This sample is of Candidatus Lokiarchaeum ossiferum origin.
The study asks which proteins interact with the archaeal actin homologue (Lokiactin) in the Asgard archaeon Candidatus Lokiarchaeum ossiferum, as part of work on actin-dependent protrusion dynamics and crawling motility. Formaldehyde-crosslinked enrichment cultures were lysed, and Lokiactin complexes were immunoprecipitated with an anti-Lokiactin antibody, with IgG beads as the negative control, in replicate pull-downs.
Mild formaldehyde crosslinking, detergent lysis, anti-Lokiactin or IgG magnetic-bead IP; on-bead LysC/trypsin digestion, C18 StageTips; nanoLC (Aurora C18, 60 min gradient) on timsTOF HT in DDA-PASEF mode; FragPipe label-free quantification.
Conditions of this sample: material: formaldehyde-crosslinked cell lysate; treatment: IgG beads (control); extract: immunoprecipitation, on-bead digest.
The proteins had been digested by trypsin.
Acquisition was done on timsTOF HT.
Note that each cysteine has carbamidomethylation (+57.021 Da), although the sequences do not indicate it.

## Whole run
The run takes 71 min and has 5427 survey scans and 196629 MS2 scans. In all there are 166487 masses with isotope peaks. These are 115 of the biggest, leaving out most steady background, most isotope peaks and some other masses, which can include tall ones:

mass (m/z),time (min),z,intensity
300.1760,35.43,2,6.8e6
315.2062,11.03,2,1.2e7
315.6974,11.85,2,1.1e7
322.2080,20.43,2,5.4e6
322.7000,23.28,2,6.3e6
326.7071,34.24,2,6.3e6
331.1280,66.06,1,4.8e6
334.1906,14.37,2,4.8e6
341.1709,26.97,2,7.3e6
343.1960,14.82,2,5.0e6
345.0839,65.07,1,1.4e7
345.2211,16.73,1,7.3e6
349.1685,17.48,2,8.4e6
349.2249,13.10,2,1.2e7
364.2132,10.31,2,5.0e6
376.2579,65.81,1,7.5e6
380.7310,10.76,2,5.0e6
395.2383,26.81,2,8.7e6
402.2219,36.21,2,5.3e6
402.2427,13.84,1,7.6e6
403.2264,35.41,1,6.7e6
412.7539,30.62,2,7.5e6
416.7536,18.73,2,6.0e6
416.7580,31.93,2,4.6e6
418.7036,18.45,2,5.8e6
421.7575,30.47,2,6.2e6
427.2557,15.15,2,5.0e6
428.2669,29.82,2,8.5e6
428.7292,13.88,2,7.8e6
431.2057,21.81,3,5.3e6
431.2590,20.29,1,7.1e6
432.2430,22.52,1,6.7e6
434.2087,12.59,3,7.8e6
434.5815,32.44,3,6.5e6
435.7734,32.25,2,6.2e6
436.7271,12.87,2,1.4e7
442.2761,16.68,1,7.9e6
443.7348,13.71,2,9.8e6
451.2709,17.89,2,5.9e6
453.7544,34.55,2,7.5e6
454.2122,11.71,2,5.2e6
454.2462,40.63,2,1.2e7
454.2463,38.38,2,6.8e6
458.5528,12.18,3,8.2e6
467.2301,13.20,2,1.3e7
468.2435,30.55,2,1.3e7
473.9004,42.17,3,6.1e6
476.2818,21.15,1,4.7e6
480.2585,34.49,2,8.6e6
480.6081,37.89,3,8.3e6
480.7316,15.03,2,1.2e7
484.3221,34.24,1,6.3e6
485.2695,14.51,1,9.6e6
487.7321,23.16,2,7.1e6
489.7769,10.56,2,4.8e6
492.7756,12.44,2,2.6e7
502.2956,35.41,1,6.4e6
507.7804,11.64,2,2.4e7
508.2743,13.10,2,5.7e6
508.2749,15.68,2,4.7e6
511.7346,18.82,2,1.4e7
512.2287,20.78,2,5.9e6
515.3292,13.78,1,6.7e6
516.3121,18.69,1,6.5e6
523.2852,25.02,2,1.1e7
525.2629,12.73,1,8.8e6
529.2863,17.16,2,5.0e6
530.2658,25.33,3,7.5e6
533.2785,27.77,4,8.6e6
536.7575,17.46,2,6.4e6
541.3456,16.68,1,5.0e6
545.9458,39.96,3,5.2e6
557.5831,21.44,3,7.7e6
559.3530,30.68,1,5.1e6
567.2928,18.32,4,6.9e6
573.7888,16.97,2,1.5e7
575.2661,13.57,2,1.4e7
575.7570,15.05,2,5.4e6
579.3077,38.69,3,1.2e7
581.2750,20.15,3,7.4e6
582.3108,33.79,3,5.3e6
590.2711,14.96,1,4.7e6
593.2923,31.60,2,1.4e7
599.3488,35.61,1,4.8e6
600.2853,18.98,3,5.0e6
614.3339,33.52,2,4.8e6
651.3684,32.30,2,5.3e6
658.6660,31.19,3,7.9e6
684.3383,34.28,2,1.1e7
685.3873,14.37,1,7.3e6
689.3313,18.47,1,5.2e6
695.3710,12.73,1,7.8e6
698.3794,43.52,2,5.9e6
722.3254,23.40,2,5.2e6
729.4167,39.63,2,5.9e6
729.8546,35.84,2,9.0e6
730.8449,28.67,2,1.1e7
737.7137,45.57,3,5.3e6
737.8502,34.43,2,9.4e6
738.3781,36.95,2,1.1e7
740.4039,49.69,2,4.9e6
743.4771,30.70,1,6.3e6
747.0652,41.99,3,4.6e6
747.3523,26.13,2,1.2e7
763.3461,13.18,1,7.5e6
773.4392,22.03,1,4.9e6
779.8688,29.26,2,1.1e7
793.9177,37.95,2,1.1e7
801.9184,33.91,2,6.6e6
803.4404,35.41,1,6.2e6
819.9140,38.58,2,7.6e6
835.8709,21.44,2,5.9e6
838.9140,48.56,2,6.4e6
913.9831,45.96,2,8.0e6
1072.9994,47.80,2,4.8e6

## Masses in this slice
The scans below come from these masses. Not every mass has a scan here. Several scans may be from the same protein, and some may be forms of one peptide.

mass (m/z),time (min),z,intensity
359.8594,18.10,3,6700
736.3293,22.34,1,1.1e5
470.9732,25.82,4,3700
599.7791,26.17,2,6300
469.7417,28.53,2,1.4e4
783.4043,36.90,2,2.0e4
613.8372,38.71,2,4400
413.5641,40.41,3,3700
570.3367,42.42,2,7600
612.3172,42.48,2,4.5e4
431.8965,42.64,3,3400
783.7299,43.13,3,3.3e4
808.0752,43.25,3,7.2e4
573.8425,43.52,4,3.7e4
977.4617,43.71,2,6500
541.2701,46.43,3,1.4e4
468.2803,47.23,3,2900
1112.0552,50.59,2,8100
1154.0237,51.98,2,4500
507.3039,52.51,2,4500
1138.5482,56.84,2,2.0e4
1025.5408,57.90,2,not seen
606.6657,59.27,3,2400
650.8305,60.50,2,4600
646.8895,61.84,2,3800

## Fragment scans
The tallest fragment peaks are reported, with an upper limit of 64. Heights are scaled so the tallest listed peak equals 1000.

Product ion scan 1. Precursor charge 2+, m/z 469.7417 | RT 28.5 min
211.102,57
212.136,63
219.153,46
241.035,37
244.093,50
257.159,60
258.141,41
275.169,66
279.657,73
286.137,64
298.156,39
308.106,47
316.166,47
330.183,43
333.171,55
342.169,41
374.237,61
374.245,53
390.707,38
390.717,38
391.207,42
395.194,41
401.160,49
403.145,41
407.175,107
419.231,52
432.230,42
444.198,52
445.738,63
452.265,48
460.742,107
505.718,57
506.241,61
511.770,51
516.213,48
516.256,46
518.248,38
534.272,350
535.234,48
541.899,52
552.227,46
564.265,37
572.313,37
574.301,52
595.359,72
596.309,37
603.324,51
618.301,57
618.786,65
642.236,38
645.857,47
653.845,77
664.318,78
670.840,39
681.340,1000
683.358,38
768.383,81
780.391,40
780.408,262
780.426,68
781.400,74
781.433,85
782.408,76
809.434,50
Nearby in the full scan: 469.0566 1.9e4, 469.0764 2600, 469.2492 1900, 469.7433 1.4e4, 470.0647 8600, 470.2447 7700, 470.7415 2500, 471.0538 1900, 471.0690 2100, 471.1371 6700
Identified fragments: {"275.17": "y2", "374.24": "y3", "534.27": "y4", "681.34": "y5", "780.41": "y6", "390.71": "y6²⁺", "258.14": "b3", "664.32": "b6", "257.16": "y2-H2O", "432.23": "y7-H2O²⁺", "460.74": "precursor-H2O²⁺", "308.11": "FC internal", "407.18": "VFC internal", "506.24": "VFCV internal", "535.23": "FCVQ internal"}
Hits:
* GTVFCVQK (98%)

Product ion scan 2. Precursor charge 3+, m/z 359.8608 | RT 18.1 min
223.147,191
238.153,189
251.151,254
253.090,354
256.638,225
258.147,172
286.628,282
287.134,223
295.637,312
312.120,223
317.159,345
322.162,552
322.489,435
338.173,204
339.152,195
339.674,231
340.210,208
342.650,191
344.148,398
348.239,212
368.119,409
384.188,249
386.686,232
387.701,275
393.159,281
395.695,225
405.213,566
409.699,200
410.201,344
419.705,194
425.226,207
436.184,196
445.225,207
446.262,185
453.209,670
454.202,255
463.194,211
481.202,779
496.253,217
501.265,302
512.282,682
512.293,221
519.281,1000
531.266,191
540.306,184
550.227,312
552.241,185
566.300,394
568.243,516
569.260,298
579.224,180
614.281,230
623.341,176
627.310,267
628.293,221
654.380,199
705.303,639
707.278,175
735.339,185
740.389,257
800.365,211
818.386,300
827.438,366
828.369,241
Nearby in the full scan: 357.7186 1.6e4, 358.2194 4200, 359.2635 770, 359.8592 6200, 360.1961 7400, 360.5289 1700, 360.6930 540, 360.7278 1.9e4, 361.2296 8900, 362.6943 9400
Identified fragments: {"512.28": "y4", "627.31": "y5", "740.39": "y6", "827.44": "y7", "251.15": "b2", "566.30": "b5", "818.39": "b7", "409.70": "b7²⁺", "405.21": "y7-H2O²⁺", "800.37": "b7-H2O"}
Hits:
* LHSIDHDIK (90%)

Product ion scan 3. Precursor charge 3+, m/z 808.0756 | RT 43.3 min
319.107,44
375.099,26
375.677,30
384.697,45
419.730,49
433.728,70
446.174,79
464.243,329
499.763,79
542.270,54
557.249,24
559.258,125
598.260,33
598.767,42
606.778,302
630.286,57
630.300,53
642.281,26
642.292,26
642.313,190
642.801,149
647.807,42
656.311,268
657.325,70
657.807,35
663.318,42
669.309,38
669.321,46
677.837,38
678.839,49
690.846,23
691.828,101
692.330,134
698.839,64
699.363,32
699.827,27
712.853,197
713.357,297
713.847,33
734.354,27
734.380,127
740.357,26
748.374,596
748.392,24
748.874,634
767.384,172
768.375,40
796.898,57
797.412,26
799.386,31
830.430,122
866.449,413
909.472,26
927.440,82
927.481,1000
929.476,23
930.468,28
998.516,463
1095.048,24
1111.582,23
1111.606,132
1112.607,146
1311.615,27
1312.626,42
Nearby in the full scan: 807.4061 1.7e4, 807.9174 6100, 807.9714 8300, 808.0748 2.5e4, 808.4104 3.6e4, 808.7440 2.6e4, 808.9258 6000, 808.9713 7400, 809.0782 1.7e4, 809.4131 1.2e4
Identified fragments: no ion series assigned
Hits: unassigned

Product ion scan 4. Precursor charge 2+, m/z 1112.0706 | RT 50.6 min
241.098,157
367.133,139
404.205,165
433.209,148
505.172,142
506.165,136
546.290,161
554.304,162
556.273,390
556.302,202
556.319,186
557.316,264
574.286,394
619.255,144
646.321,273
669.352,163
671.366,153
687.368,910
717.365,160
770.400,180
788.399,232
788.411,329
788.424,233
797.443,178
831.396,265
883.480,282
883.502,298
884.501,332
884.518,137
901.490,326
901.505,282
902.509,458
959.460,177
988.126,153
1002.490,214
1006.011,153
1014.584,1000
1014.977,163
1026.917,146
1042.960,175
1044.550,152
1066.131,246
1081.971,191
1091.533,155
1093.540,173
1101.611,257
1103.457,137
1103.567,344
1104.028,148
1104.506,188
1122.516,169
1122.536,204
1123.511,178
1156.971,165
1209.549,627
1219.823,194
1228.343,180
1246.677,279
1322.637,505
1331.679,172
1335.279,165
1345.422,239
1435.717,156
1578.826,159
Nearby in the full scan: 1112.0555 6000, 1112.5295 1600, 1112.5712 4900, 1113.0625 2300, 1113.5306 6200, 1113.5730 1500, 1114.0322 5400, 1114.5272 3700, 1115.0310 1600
Identified fragments: {"646.32": "y5", "717.37": "y6", "831.40": "y7", "959.46": "y8", "1122.52": "y9", "1209.55": "y10", "1322.64": "y11", "1435.72": "y12", "574.29": "b6", "687.37": "b7", "788.41": "b8", "901.51": "b9", "1014.58": "b10", "1101.61": "b11", "1104.51": "y9-H2O", "556.27": "b6-H2O", "669.35": "b7-H2O", "770.40": "b8-H2O", "883.48": "b9-H2O", "1246.68": "b12-H2O", "546.29": "a6", "1103.57": "precursor-NH3²⁺", "1123.51": "y9 13C"}
Hits:
* SGQSTILTIISYQNANQEQK (99%)

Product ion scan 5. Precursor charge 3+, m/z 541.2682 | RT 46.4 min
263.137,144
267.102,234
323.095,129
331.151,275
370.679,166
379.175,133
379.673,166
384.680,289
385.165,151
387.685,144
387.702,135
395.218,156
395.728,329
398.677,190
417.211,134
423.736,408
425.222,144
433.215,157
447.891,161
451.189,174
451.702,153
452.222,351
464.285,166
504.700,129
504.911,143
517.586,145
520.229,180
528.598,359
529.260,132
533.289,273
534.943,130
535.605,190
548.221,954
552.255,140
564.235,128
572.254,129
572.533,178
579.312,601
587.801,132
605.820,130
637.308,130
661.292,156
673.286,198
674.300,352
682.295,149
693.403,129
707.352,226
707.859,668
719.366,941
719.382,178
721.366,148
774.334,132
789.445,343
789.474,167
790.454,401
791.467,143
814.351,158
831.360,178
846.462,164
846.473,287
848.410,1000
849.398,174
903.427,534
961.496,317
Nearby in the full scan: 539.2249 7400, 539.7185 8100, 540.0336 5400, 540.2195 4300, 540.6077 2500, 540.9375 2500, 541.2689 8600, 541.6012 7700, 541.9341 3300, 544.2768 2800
Identified fragments: {"533.29": "y4", "719.37": "y5", "848.41": "y6", "961.50": "y7", "707.35": "y11²⁺", "548.22": "b5", "331.15": "b6²⁺", "387.70": "b7²⁺", "903.43": "b8", "452.22": "b8²⁺", "520.23": "a5"}
Hits:
* AHSDHLLEWINMR (99%)

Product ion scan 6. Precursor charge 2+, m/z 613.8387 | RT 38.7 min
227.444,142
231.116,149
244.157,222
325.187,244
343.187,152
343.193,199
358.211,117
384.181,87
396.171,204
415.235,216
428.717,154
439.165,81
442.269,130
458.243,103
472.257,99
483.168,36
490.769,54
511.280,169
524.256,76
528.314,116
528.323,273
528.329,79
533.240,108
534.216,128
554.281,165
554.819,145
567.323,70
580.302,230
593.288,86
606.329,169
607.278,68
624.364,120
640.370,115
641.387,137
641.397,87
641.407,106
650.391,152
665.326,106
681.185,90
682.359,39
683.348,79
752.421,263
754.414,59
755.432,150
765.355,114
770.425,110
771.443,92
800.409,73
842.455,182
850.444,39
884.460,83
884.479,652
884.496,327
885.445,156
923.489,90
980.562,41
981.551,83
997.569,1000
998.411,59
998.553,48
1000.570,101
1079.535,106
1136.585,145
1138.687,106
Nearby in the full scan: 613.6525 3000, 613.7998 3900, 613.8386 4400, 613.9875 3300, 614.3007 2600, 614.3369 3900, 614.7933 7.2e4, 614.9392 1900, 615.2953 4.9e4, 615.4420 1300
Identified fragments: {"358.21": "y3", "415.24": "y4", "528.31": "y5", "641.40": "y6", "884.48": "y8", "997.57": "y9", "343.19": "b3", "511.28": "y5-NH3", "624.36": "y6-NH3", "752.42": "y7-H2O", "490.77": "y9-NH3²⁺", "325.19": "b3-H2O"}
Hits:
* TQLNEILGNPK (99%)

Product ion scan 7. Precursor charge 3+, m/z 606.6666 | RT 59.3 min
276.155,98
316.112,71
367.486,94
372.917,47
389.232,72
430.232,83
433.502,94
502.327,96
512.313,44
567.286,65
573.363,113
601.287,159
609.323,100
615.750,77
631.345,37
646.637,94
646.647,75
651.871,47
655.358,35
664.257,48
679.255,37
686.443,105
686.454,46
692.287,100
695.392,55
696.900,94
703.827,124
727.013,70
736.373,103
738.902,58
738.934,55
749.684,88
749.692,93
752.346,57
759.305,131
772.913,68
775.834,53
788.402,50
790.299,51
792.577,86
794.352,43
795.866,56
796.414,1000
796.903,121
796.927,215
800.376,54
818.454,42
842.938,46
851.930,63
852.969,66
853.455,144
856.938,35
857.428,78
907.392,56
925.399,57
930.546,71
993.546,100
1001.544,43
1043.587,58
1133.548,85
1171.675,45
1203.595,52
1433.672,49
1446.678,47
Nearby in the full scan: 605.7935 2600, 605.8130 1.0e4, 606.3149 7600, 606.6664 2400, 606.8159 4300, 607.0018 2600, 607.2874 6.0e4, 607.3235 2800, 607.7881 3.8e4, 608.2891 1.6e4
Identified fragments: {"276.16": "y2", "389.23": "y3", "502.33": "y4", "573.36": "y5", "686.44": "y6", "1043.59": "y9", "1171.68": "y10", "651.87": "y11²⁺", "695.39": "y12²⁺", "738.90": "y13²⁺", "796.41": "y14²⁺", "852.97": "y15²⁺"}
Hits:
* ILDSSMKDELIAIIEK (99%)

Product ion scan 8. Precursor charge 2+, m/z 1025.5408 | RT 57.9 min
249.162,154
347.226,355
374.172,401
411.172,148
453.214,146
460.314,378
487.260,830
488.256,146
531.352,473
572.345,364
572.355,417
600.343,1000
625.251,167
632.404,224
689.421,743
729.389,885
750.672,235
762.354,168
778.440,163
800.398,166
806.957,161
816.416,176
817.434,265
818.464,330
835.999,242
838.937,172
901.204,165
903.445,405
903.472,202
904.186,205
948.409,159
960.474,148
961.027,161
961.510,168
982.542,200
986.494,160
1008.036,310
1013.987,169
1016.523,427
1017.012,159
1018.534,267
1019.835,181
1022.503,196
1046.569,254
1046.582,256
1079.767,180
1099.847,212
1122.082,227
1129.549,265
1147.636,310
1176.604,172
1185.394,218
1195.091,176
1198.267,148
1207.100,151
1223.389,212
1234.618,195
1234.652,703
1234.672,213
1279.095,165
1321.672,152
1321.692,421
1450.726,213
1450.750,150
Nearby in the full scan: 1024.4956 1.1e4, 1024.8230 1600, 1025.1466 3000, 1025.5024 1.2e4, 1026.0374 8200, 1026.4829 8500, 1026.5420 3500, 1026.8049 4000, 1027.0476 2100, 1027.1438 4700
Identified fragments: {"347.23": "y3", "460.31": "y4", "531.35": "y5", "632.40": "y6", "689.42": "y7", "818.46": "y8", "1046.57": "y10", "1147.64": "y11", "1234.65": "y12", "1321.69": "y13", "1450.73": "y14", "838.94": "y16²⁺", "903.47": "y17²⁺", "374.17": "b3", "487.26": "b4", "600.34": "b5", "729.39": "b6", "816.42": "b7", "903.45": "b8", "986.49": "b9-H2O", "572.35": "a5", "1016.52": "precursor-H2O²⁺", "1017.01": "precursor-NH3²⁺"}
Hits:
* MLELLESSTDLEGTALVTK (99%)

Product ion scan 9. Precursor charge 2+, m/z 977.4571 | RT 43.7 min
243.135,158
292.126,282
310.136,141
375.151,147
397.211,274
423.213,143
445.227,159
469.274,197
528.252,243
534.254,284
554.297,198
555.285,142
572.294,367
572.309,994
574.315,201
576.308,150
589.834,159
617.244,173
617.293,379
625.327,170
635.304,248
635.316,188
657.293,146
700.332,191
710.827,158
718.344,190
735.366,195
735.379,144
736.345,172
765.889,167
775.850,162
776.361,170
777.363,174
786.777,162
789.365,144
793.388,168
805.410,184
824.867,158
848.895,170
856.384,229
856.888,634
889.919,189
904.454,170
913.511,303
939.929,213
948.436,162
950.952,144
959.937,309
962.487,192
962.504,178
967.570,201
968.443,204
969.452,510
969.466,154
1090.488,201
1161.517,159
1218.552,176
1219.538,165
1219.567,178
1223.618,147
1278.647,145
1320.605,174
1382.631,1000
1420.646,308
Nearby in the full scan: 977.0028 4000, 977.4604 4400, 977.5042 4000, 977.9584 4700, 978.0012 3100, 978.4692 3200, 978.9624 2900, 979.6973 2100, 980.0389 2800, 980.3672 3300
Identified fragments: {"397.21": "y3", "528.25": "y4", "657.29": "y5", "1090.49": "y9", "1161.52": "y10", "1218.55": "y11", "1420.65": "y13", "710.83": "y13²⁺", "856.38": "y15²⁺", "243.14": "b2", "534.25": "b4", "635.30": "b5", "736.35": "b6", "793.39": "b7", "617.29": "b5-H2O", "718.34": "b6-H2O", "776.36": "b7-NH3", "948.44": "b9-NH3", "968.44": "precursor-H2O²⁺"}
Hits:
* EIYQTTGATNFAEMYSK (99%)

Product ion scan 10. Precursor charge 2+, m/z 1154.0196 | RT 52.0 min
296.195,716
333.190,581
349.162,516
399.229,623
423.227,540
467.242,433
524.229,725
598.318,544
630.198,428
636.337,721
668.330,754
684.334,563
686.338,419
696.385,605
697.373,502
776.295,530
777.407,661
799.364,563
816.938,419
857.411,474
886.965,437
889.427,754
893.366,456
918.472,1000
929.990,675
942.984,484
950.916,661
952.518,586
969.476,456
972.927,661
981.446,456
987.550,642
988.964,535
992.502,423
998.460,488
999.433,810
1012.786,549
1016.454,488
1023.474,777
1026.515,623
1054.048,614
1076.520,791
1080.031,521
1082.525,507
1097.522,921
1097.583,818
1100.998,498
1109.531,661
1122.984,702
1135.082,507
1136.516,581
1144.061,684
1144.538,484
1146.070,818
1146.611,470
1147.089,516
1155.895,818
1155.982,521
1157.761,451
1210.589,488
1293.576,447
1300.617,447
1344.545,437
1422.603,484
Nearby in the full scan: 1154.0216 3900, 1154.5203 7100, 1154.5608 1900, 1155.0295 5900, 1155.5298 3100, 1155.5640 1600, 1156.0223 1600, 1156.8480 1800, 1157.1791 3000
Identified fragments: {"423.23": "y3", "684.33": "y5", "998.46": "y8", "1097.52": "y9", "950.92": "y16²⁺", "981.45": "y8-NH3"}
Hits:
* YVGSCSEIENAVEANNFFEK (90%)

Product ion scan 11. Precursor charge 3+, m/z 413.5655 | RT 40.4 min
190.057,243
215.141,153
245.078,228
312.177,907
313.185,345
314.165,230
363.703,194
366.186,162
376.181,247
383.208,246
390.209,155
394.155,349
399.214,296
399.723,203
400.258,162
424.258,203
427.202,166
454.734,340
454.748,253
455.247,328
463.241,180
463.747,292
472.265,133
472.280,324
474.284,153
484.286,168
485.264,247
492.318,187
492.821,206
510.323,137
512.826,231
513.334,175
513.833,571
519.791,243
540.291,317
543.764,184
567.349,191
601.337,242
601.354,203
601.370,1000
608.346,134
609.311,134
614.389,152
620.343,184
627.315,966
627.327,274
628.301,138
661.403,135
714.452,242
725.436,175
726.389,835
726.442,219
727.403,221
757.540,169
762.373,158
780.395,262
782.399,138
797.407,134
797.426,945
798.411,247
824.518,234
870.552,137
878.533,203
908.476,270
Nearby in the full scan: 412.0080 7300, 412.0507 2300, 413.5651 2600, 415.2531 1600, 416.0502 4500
Identified fragments: {"312.18": "y2", "427.20": "y3", "540.29": "y4", "627.32": "y5", "314.17": "y5²⁺", "726.39": "y6", "363.70": "y6²⁺", "797.43": "y7", "399.21": "y7²⁺", "463.24": "y8²⁺", "519.79": "y9²⁺", "609.31": "y5-H2O", "780.40": "y7-NH3", "390.21": "y7-H2O²⁺", "908.48": "y8-NH3", "454.73": "y8-NH3²⁺", "424.26": "b4-H2O", "313.19": "LQA internal"}
Hits:
* SLLQAVSLDHR (99%)

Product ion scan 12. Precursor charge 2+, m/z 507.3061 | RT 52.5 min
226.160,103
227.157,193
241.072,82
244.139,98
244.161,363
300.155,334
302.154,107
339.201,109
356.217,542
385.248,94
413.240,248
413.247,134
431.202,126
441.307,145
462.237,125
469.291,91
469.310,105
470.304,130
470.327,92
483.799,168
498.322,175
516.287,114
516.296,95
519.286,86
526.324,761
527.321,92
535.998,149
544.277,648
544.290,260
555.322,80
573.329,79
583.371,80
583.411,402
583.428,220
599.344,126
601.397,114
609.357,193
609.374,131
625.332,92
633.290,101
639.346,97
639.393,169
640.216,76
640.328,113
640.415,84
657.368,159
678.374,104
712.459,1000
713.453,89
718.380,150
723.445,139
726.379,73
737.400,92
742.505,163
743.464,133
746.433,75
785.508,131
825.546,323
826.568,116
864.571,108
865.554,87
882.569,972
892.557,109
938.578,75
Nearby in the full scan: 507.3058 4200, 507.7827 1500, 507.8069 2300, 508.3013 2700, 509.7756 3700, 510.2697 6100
Identified fragments: {"244.16": "y2", "470.33": "y4", "583.41": "y5", "712.46": "y6", "825.55": "y7", "882.57": "y8", "302.15": "b3", "431.20": "b4", "544.28": "b5", "657.37": "b6", "227.16": "y4-NH3²⁺", "864.57": "y8-H2O", "865.55": "y8-NH3", "639.35": "b6-H2O", "516.29": "a5", "300.16": "GLE internal", "356.22": "LEI internal", "413.24": "GLEI internal"}
Hits:
* MGLEIIIPK (99%)

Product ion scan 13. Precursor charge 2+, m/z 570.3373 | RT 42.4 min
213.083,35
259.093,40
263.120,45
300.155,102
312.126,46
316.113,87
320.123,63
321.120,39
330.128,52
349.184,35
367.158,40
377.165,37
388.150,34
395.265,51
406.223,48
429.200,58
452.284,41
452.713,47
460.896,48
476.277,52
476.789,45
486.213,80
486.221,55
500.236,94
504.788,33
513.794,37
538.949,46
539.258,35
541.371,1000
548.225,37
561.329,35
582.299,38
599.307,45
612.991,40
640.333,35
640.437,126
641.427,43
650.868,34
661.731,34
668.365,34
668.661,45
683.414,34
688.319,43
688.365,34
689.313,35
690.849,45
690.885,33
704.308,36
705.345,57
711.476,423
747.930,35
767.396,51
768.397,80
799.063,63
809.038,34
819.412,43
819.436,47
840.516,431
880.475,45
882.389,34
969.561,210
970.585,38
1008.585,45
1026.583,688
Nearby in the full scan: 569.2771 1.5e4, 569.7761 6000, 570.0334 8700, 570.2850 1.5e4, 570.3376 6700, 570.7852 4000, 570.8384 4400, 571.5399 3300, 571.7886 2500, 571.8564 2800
Identified fragments: {"541.37": "y5", "640.44": "y6", "711.48": "y7", "840.52": "y8", "969.56": "y9", "1026.58": "y10", "513.79": "y10²⁺", "300.16": "b3", "429.20": "b4", "500.24": "b5", "599.31": "b6", "767.40": "b8", "880.48": "b9", "476.28": "y9-H2O²⁺", "1008.59": "y10-H2O", "504.79": "y10-H2O²⁺", "561.33": "precursor-H2O²⁺", "259.09": "EE internal", "316.11": "GEE internal", "330.13": "EEA internal", "395.27": "PALI internal"}
Hits:
* IGEEAVPALIK (99%)

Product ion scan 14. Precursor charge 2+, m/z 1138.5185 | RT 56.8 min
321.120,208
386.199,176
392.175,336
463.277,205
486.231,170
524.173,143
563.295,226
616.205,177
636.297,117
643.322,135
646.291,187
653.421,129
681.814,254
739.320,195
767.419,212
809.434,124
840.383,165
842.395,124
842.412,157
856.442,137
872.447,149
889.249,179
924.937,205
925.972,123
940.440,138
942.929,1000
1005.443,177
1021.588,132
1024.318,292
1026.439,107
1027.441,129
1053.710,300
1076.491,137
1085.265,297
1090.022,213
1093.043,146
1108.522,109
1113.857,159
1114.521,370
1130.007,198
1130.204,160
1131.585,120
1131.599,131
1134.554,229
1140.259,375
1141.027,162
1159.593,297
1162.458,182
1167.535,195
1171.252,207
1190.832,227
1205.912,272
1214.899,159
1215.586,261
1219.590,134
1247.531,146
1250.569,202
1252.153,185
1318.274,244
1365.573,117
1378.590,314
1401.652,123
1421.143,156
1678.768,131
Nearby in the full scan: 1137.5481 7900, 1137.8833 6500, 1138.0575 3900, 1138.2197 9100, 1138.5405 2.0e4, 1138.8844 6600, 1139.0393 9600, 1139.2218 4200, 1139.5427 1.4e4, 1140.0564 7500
Identified fragments: {"1026.44": "y9", "1401.65": "y12", "942.93": "y17²⁺", "1130.01": "precursor-NH3²⁺", "1027.44": "y9 13C"}
Hits:
* YLDPGDVDYLVDASDNFETK (60%)

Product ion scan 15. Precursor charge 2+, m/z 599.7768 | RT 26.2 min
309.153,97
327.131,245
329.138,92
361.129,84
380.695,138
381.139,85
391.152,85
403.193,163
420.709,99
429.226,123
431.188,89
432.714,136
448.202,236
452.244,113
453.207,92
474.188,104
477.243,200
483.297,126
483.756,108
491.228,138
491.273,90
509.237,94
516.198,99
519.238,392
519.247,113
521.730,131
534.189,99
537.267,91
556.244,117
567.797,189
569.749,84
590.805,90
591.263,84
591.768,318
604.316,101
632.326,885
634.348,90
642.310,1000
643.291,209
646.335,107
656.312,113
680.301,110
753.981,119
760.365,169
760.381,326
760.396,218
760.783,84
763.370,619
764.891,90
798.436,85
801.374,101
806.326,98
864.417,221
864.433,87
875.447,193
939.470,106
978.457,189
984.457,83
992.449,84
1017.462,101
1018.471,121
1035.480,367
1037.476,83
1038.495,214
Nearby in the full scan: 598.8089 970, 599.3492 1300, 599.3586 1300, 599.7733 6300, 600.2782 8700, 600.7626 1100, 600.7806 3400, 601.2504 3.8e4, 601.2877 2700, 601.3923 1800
Identified fragments: {"448.20": "y4", "519.24": "y5", "632.33": "y6", "763.37": "y7", "864.42": "y8", "432.71": "y8²⁺", "978.46": "y9", "1035.48": "y10", "680.30": "b6", "1017.46": "y10-H2O", "1018.47": "y10-NH3", "509.24": "y10-H2O²⁺", "591.26": "precursor-NH3²⁺"}
Hits:
* YGNTMLAEDGK (99%)

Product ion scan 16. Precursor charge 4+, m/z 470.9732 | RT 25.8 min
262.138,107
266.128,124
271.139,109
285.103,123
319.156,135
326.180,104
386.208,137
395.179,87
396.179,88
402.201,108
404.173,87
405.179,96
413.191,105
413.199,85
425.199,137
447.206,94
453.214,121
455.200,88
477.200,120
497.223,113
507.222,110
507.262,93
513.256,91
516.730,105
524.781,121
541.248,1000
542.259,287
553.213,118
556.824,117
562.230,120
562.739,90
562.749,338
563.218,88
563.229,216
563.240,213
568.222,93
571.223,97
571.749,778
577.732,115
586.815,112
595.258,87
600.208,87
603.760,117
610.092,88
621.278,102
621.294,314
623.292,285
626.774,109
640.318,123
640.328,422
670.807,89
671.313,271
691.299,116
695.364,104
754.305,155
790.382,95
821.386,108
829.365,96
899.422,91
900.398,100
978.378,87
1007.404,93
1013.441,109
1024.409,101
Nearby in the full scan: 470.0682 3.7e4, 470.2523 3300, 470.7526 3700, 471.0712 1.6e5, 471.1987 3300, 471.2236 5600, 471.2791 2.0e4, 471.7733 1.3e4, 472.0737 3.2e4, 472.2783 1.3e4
Identified fragments: {"262.14": "y2", "425.20": "y3", "1013.44": "y8", "507.22": "y8²⁺", "571.75": "y9²⁺", "621.28": "y10²⁺", "670.81": "y11²⁺", "266.13": "b2", "413.19": "b3", "541.25": "b4", "640.32": "b5", "562.74": "y9-H2O²⁺", "563.23": "y9-NH3²⁺", "395.18": "b3-H2O", "623.29": "b5-NH3", "513.26": "a4", "553.21": "HHYD internal"}
Hits:
* HQFQVVENAEHHYDK (99%)

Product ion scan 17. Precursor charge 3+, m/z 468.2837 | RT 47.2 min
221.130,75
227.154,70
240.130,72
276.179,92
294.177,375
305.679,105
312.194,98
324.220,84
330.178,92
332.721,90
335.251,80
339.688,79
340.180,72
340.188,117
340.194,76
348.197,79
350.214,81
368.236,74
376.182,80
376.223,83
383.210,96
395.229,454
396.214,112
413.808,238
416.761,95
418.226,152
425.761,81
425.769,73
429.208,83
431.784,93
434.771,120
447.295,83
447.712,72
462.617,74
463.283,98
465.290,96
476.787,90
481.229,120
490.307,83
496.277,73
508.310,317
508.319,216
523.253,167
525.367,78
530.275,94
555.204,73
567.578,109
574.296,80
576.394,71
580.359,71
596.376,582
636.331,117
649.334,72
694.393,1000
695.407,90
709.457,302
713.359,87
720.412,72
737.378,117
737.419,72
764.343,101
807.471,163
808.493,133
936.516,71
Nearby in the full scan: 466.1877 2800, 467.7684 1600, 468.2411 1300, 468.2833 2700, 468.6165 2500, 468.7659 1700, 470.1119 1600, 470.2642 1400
Identified fragments: {"294.18": "y2", "395.23": "y3", "508.31": "y4", "694.39": "y5", "807.47": "y6", "936.52": "y7", "596.38": "b5", "709.46": "b6", "490.31": "y4-H2O", "462.62": "precursor-NH3³⁺", "340.19": "PIE internal"}
Hits:
* KKPIELWLTFK (99%)

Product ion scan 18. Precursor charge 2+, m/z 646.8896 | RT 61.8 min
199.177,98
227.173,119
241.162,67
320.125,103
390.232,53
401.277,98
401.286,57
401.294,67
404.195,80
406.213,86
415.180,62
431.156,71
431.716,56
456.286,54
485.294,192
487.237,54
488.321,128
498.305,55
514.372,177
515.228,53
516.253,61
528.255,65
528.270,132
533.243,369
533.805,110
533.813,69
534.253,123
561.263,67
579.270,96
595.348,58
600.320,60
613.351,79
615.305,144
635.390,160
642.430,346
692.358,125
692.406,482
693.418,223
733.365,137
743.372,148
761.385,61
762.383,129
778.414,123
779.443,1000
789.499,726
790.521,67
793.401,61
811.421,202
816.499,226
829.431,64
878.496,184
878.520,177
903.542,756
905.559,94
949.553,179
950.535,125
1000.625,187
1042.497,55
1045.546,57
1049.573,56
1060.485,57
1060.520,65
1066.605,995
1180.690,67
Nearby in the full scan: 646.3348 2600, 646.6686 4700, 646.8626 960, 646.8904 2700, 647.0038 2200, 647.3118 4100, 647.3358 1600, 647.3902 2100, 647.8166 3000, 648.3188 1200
Identified fragments: {"401.29": "y3", "514.37": "y4", "642.43": "y5", "789.50": "y6", "903.54": "y7", "1066.61": "y8", "533.81": "y8²⁺", "227.17": "b2", "1049.57": "y8-NH3", "762.38": "b6-NH3", "199.18": "a2"}
Hits:
* LLYNFQILLR (98%)

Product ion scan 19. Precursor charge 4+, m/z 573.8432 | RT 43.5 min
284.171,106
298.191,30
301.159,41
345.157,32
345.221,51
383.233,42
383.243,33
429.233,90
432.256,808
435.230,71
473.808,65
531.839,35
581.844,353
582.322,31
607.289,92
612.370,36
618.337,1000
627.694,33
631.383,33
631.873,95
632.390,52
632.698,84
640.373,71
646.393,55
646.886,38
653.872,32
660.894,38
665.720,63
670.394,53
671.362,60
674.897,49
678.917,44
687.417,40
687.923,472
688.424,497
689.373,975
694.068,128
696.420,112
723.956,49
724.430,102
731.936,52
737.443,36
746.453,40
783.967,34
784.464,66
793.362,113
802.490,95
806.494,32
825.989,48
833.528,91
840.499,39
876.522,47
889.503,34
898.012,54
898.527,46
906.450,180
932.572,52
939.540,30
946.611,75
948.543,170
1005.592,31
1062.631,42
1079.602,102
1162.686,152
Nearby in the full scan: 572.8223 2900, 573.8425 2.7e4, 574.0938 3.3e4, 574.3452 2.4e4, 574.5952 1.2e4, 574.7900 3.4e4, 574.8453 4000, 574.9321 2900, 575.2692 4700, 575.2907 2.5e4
Identified fragments: no ion series assigned
Hits: unknown

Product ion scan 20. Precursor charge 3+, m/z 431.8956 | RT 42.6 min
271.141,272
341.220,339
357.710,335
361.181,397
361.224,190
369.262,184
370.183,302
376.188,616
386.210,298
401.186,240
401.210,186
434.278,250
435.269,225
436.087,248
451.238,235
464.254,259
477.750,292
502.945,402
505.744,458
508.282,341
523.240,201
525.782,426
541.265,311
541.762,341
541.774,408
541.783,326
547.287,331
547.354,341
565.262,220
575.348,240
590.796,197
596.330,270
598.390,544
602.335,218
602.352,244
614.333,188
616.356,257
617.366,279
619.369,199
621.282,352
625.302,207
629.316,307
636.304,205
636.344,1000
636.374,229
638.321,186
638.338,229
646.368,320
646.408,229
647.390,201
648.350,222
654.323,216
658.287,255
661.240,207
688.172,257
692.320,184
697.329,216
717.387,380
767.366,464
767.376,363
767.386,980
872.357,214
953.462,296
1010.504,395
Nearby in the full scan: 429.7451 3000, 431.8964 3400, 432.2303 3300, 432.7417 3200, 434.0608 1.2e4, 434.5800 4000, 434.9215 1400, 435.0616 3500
Identified fragments: {"636.34": "y5", "767.39": "y6", "953.46": "y7", "505.74": "y8²⁺", "541.27": "y9²⁺", "361.18": "y9³⁺", "590.80": "y10²⁺", "341.22": "b4", "401.21": "y3-NH3", "541.76": "y9²⁺ 13C"}
Hits:
* IVAGWMFADRK (99%)

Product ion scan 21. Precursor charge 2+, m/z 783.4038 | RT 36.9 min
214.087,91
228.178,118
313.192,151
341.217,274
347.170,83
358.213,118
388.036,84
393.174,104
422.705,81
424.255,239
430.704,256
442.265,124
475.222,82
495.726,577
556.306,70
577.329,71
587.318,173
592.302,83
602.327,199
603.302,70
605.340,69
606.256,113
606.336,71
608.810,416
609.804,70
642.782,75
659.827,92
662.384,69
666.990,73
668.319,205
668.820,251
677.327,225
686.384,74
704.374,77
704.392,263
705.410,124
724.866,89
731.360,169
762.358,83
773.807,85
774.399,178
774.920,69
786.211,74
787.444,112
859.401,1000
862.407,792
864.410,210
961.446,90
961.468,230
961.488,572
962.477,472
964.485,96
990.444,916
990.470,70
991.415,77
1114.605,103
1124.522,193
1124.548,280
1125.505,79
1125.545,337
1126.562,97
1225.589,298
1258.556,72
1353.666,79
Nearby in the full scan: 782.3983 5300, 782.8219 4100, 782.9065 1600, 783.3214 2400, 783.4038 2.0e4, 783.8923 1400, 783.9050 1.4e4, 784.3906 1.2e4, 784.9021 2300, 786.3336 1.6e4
Identified fragments: {"602.33": "y5", "731.36": "y6", "862.41": "y7", "961.47": "y8", "1124.55": "y9", "1225.59": "y10", "1353.67": "y11", "677.33": "y11²⁺", "341.22": "b3", "442.27": "b4", "605.34": "b5", "704.39": "b6", "964.49": "b8", "422.71": "y7-H2O²⁺", "668.32": "y11-H2O²⁺", "668.82": "y11-NH3²⁺", "724.87": "y12-H2O²⁺", "424.26": "b4-H2O", "587.32": "b5-H2O", "686.38": "b6-H2O", "774.40": "precursor-H2O²⁺", "393.17": "QTY internal", "1125.55": "y9 13C"}
Hits:
* VIQTYVMENNNLK (99%)

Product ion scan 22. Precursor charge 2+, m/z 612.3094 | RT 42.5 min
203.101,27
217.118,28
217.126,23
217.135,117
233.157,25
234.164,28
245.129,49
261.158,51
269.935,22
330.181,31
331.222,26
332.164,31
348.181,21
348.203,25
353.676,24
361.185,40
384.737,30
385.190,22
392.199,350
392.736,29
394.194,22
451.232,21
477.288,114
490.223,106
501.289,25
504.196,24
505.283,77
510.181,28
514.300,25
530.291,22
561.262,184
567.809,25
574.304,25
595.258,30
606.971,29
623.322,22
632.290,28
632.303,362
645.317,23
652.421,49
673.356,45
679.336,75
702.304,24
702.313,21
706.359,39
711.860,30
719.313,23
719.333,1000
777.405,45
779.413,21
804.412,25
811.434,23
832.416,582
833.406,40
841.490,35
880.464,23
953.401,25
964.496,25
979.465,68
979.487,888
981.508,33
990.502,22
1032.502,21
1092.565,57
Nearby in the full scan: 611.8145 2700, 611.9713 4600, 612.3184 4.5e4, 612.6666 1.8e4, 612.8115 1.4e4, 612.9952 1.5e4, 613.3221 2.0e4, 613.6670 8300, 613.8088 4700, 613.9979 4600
Identified fragments: {"361.19": "y3", "490.22": "y4", "561.26": "y5", "632.30": "y6", "719.33": "y7", "832.42": "y8", "979.49": "y9", "1092.57": "y10", "245.13": "b2", "392.20": "b3", "505.28": "b4", "702.30": "y7-NH3", "574.30": "b5-H2O", "217.14": "a2", "477.29": "a4", "261.16": "IF internal"}
Hits:
* MIFISAAEGER (99%)

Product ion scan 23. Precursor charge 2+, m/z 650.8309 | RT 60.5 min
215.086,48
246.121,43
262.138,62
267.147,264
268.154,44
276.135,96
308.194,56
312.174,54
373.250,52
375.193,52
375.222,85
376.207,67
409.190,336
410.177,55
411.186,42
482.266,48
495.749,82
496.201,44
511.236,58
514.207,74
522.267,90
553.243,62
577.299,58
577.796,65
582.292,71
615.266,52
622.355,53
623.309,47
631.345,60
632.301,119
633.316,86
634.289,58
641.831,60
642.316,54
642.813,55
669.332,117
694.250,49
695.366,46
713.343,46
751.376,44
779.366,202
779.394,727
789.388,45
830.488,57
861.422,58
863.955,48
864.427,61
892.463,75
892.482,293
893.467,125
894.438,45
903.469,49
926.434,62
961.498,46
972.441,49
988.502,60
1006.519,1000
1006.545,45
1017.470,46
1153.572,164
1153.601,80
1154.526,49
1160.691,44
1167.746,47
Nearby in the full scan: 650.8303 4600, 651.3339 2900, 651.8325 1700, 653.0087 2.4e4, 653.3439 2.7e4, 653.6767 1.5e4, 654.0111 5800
Identified fragments: {"262.14": "y2", "375.22": "y3", "779.39": "y6", "892.48": "y7", "1006.52": "y8", "1153.60": "y9", "577.30": "y9²⁺", "409.19": "b3", "522.27": "b4", "779.37": "b6", "926.43": "b7", "633.32": "y5-NH3", "988.50": "y8-H2O", "634.29": "b5-NH3", "267.15": "a2", "751.38": "a6", "641.83": "precursor-H2O²⁺", "642.32": "precursor-NH3²⁺", "276.14": "QF internal", "577.80": "y9²⁺ 13C", "642.81": "precursor-NH3²⁺ 13C"}
Hits:
* FFNLEQFIDK (99%)

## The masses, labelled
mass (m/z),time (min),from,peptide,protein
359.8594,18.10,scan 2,LHSIDHDIK,Geranylfarnesyl diphosphate synthase (A0ABY6HVQ8)
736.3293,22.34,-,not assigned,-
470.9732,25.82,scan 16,HQFQVVENAEHHYDK,Serine aminopeptidase S33 domain-containing protein (A0ABY6HTZ8)
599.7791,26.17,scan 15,YGNTMLAEDGK,Bifunctional protein GlmU (A0ABY6HZ72)
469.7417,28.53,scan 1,GTVFCVQK,RING-type domain-containing protein (A0ABY6HS92)
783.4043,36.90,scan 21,VIQTYVMENNNLK,RING-type domain-containing protein (A0ABY6HS92)
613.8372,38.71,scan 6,TQLNEILGNPK,Geranylfarnesyl diphosphate synthase (A0ABY6HVQ8)
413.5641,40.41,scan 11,SLLQAVSLDHR,Vitamin B12 import ATP-binding protein BtuD (A0ABY6HP87)
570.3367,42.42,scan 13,IGEEAVPALIK,HEAT repeat domain-containing protein (A0ABY6HX82)
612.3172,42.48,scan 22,MIFISAAEGER,F420-non-reducing hydrogenase iron-sulfur subunit D domain-containing protein (A0ABY6I0I7)
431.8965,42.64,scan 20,IVAGWMFADRK,JAB domain-containing protein (A0ABY6HMH6)
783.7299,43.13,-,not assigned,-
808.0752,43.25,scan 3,not assigned,-
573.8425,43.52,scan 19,not assigned,-
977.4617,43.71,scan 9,EIYQTTGATNFAEMYSK,Geranylfarnesyl diphosphate synthase (A0ABY6HVQ8)
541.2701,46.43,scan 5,AHSDHLLEWINMR,RING-type domain-containing protein (A0ABY6HS92)
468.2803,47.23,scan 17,KKPIELWLTFK,ATP-dependent endonuclease (A0ABY6I0B8)
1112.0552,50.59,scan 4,SGQSTILTIISYQNANQEQK,Geranylfarnesyl diphosphate synthase (A0ABY6HVQ8)
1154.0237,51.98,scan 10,YVGSCSEIENAVEANNFFEK,ATP-dependent endonuclease (A0ABY6I0B8)
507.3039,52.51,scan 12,MGLEIIIPK,Bifunctional protein GlmU (A0ABY6HZ72)
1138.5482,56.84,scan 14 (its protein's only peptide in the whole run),YLDPGDVDYLVDASDNFETK (uncertain),"SAMP-activating enzyme E1 (A0ABY6HT46), if the peptide is right (rests on one peptide)"
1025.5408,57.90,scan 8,MLELLESSTDLEGTALVTK,Roadblock/LAMTOR2 domain-containing protein (A0ABY6HV72)
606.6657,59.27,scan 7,ILDSSMKDELIAIIEK,ATP-dependent endonuclease (A0ABY6I0B8)
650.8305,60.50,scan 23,FFNLEQFIDK,ATP-dependent endonuclease (A0ABY6I0B8)
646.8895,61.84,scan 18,LLYNFQILLR,ATP-dependent endonuclease (A0ABY6I0B8)

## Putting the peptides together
- Scans 1, 5 and 21: 3 peptides of RING-type domain-containing protein (NEF87_002665, A0ABY6HS92). These scans cover residues 39-51, 78-85 and 147-159 of its 181 residues.
- Scans 2, 4, 6 and 9: 4 peptides of Geranylfarnesyl diphosphate synthase (NEF87_003780, A0ABY6HVQ8). These scans cover residues 256-295 and 306-322 of its 357 residues.
- Scans 7, 10, 17, 18 and 23: 5 peptides of ATP-dependent endonuclease (NEF87_004852, A0ABY6I0B8). These scans cover residues 55-75, 172-187, 236-245 and 421-440 of its 591 residues.
- Scans 12 and 15: 2 peptides of Bifunctional protein GlmU (NEF87_004029, A0ABY6HZ72). These scans cover residues 80-88 and 151-161 of its 390 residues.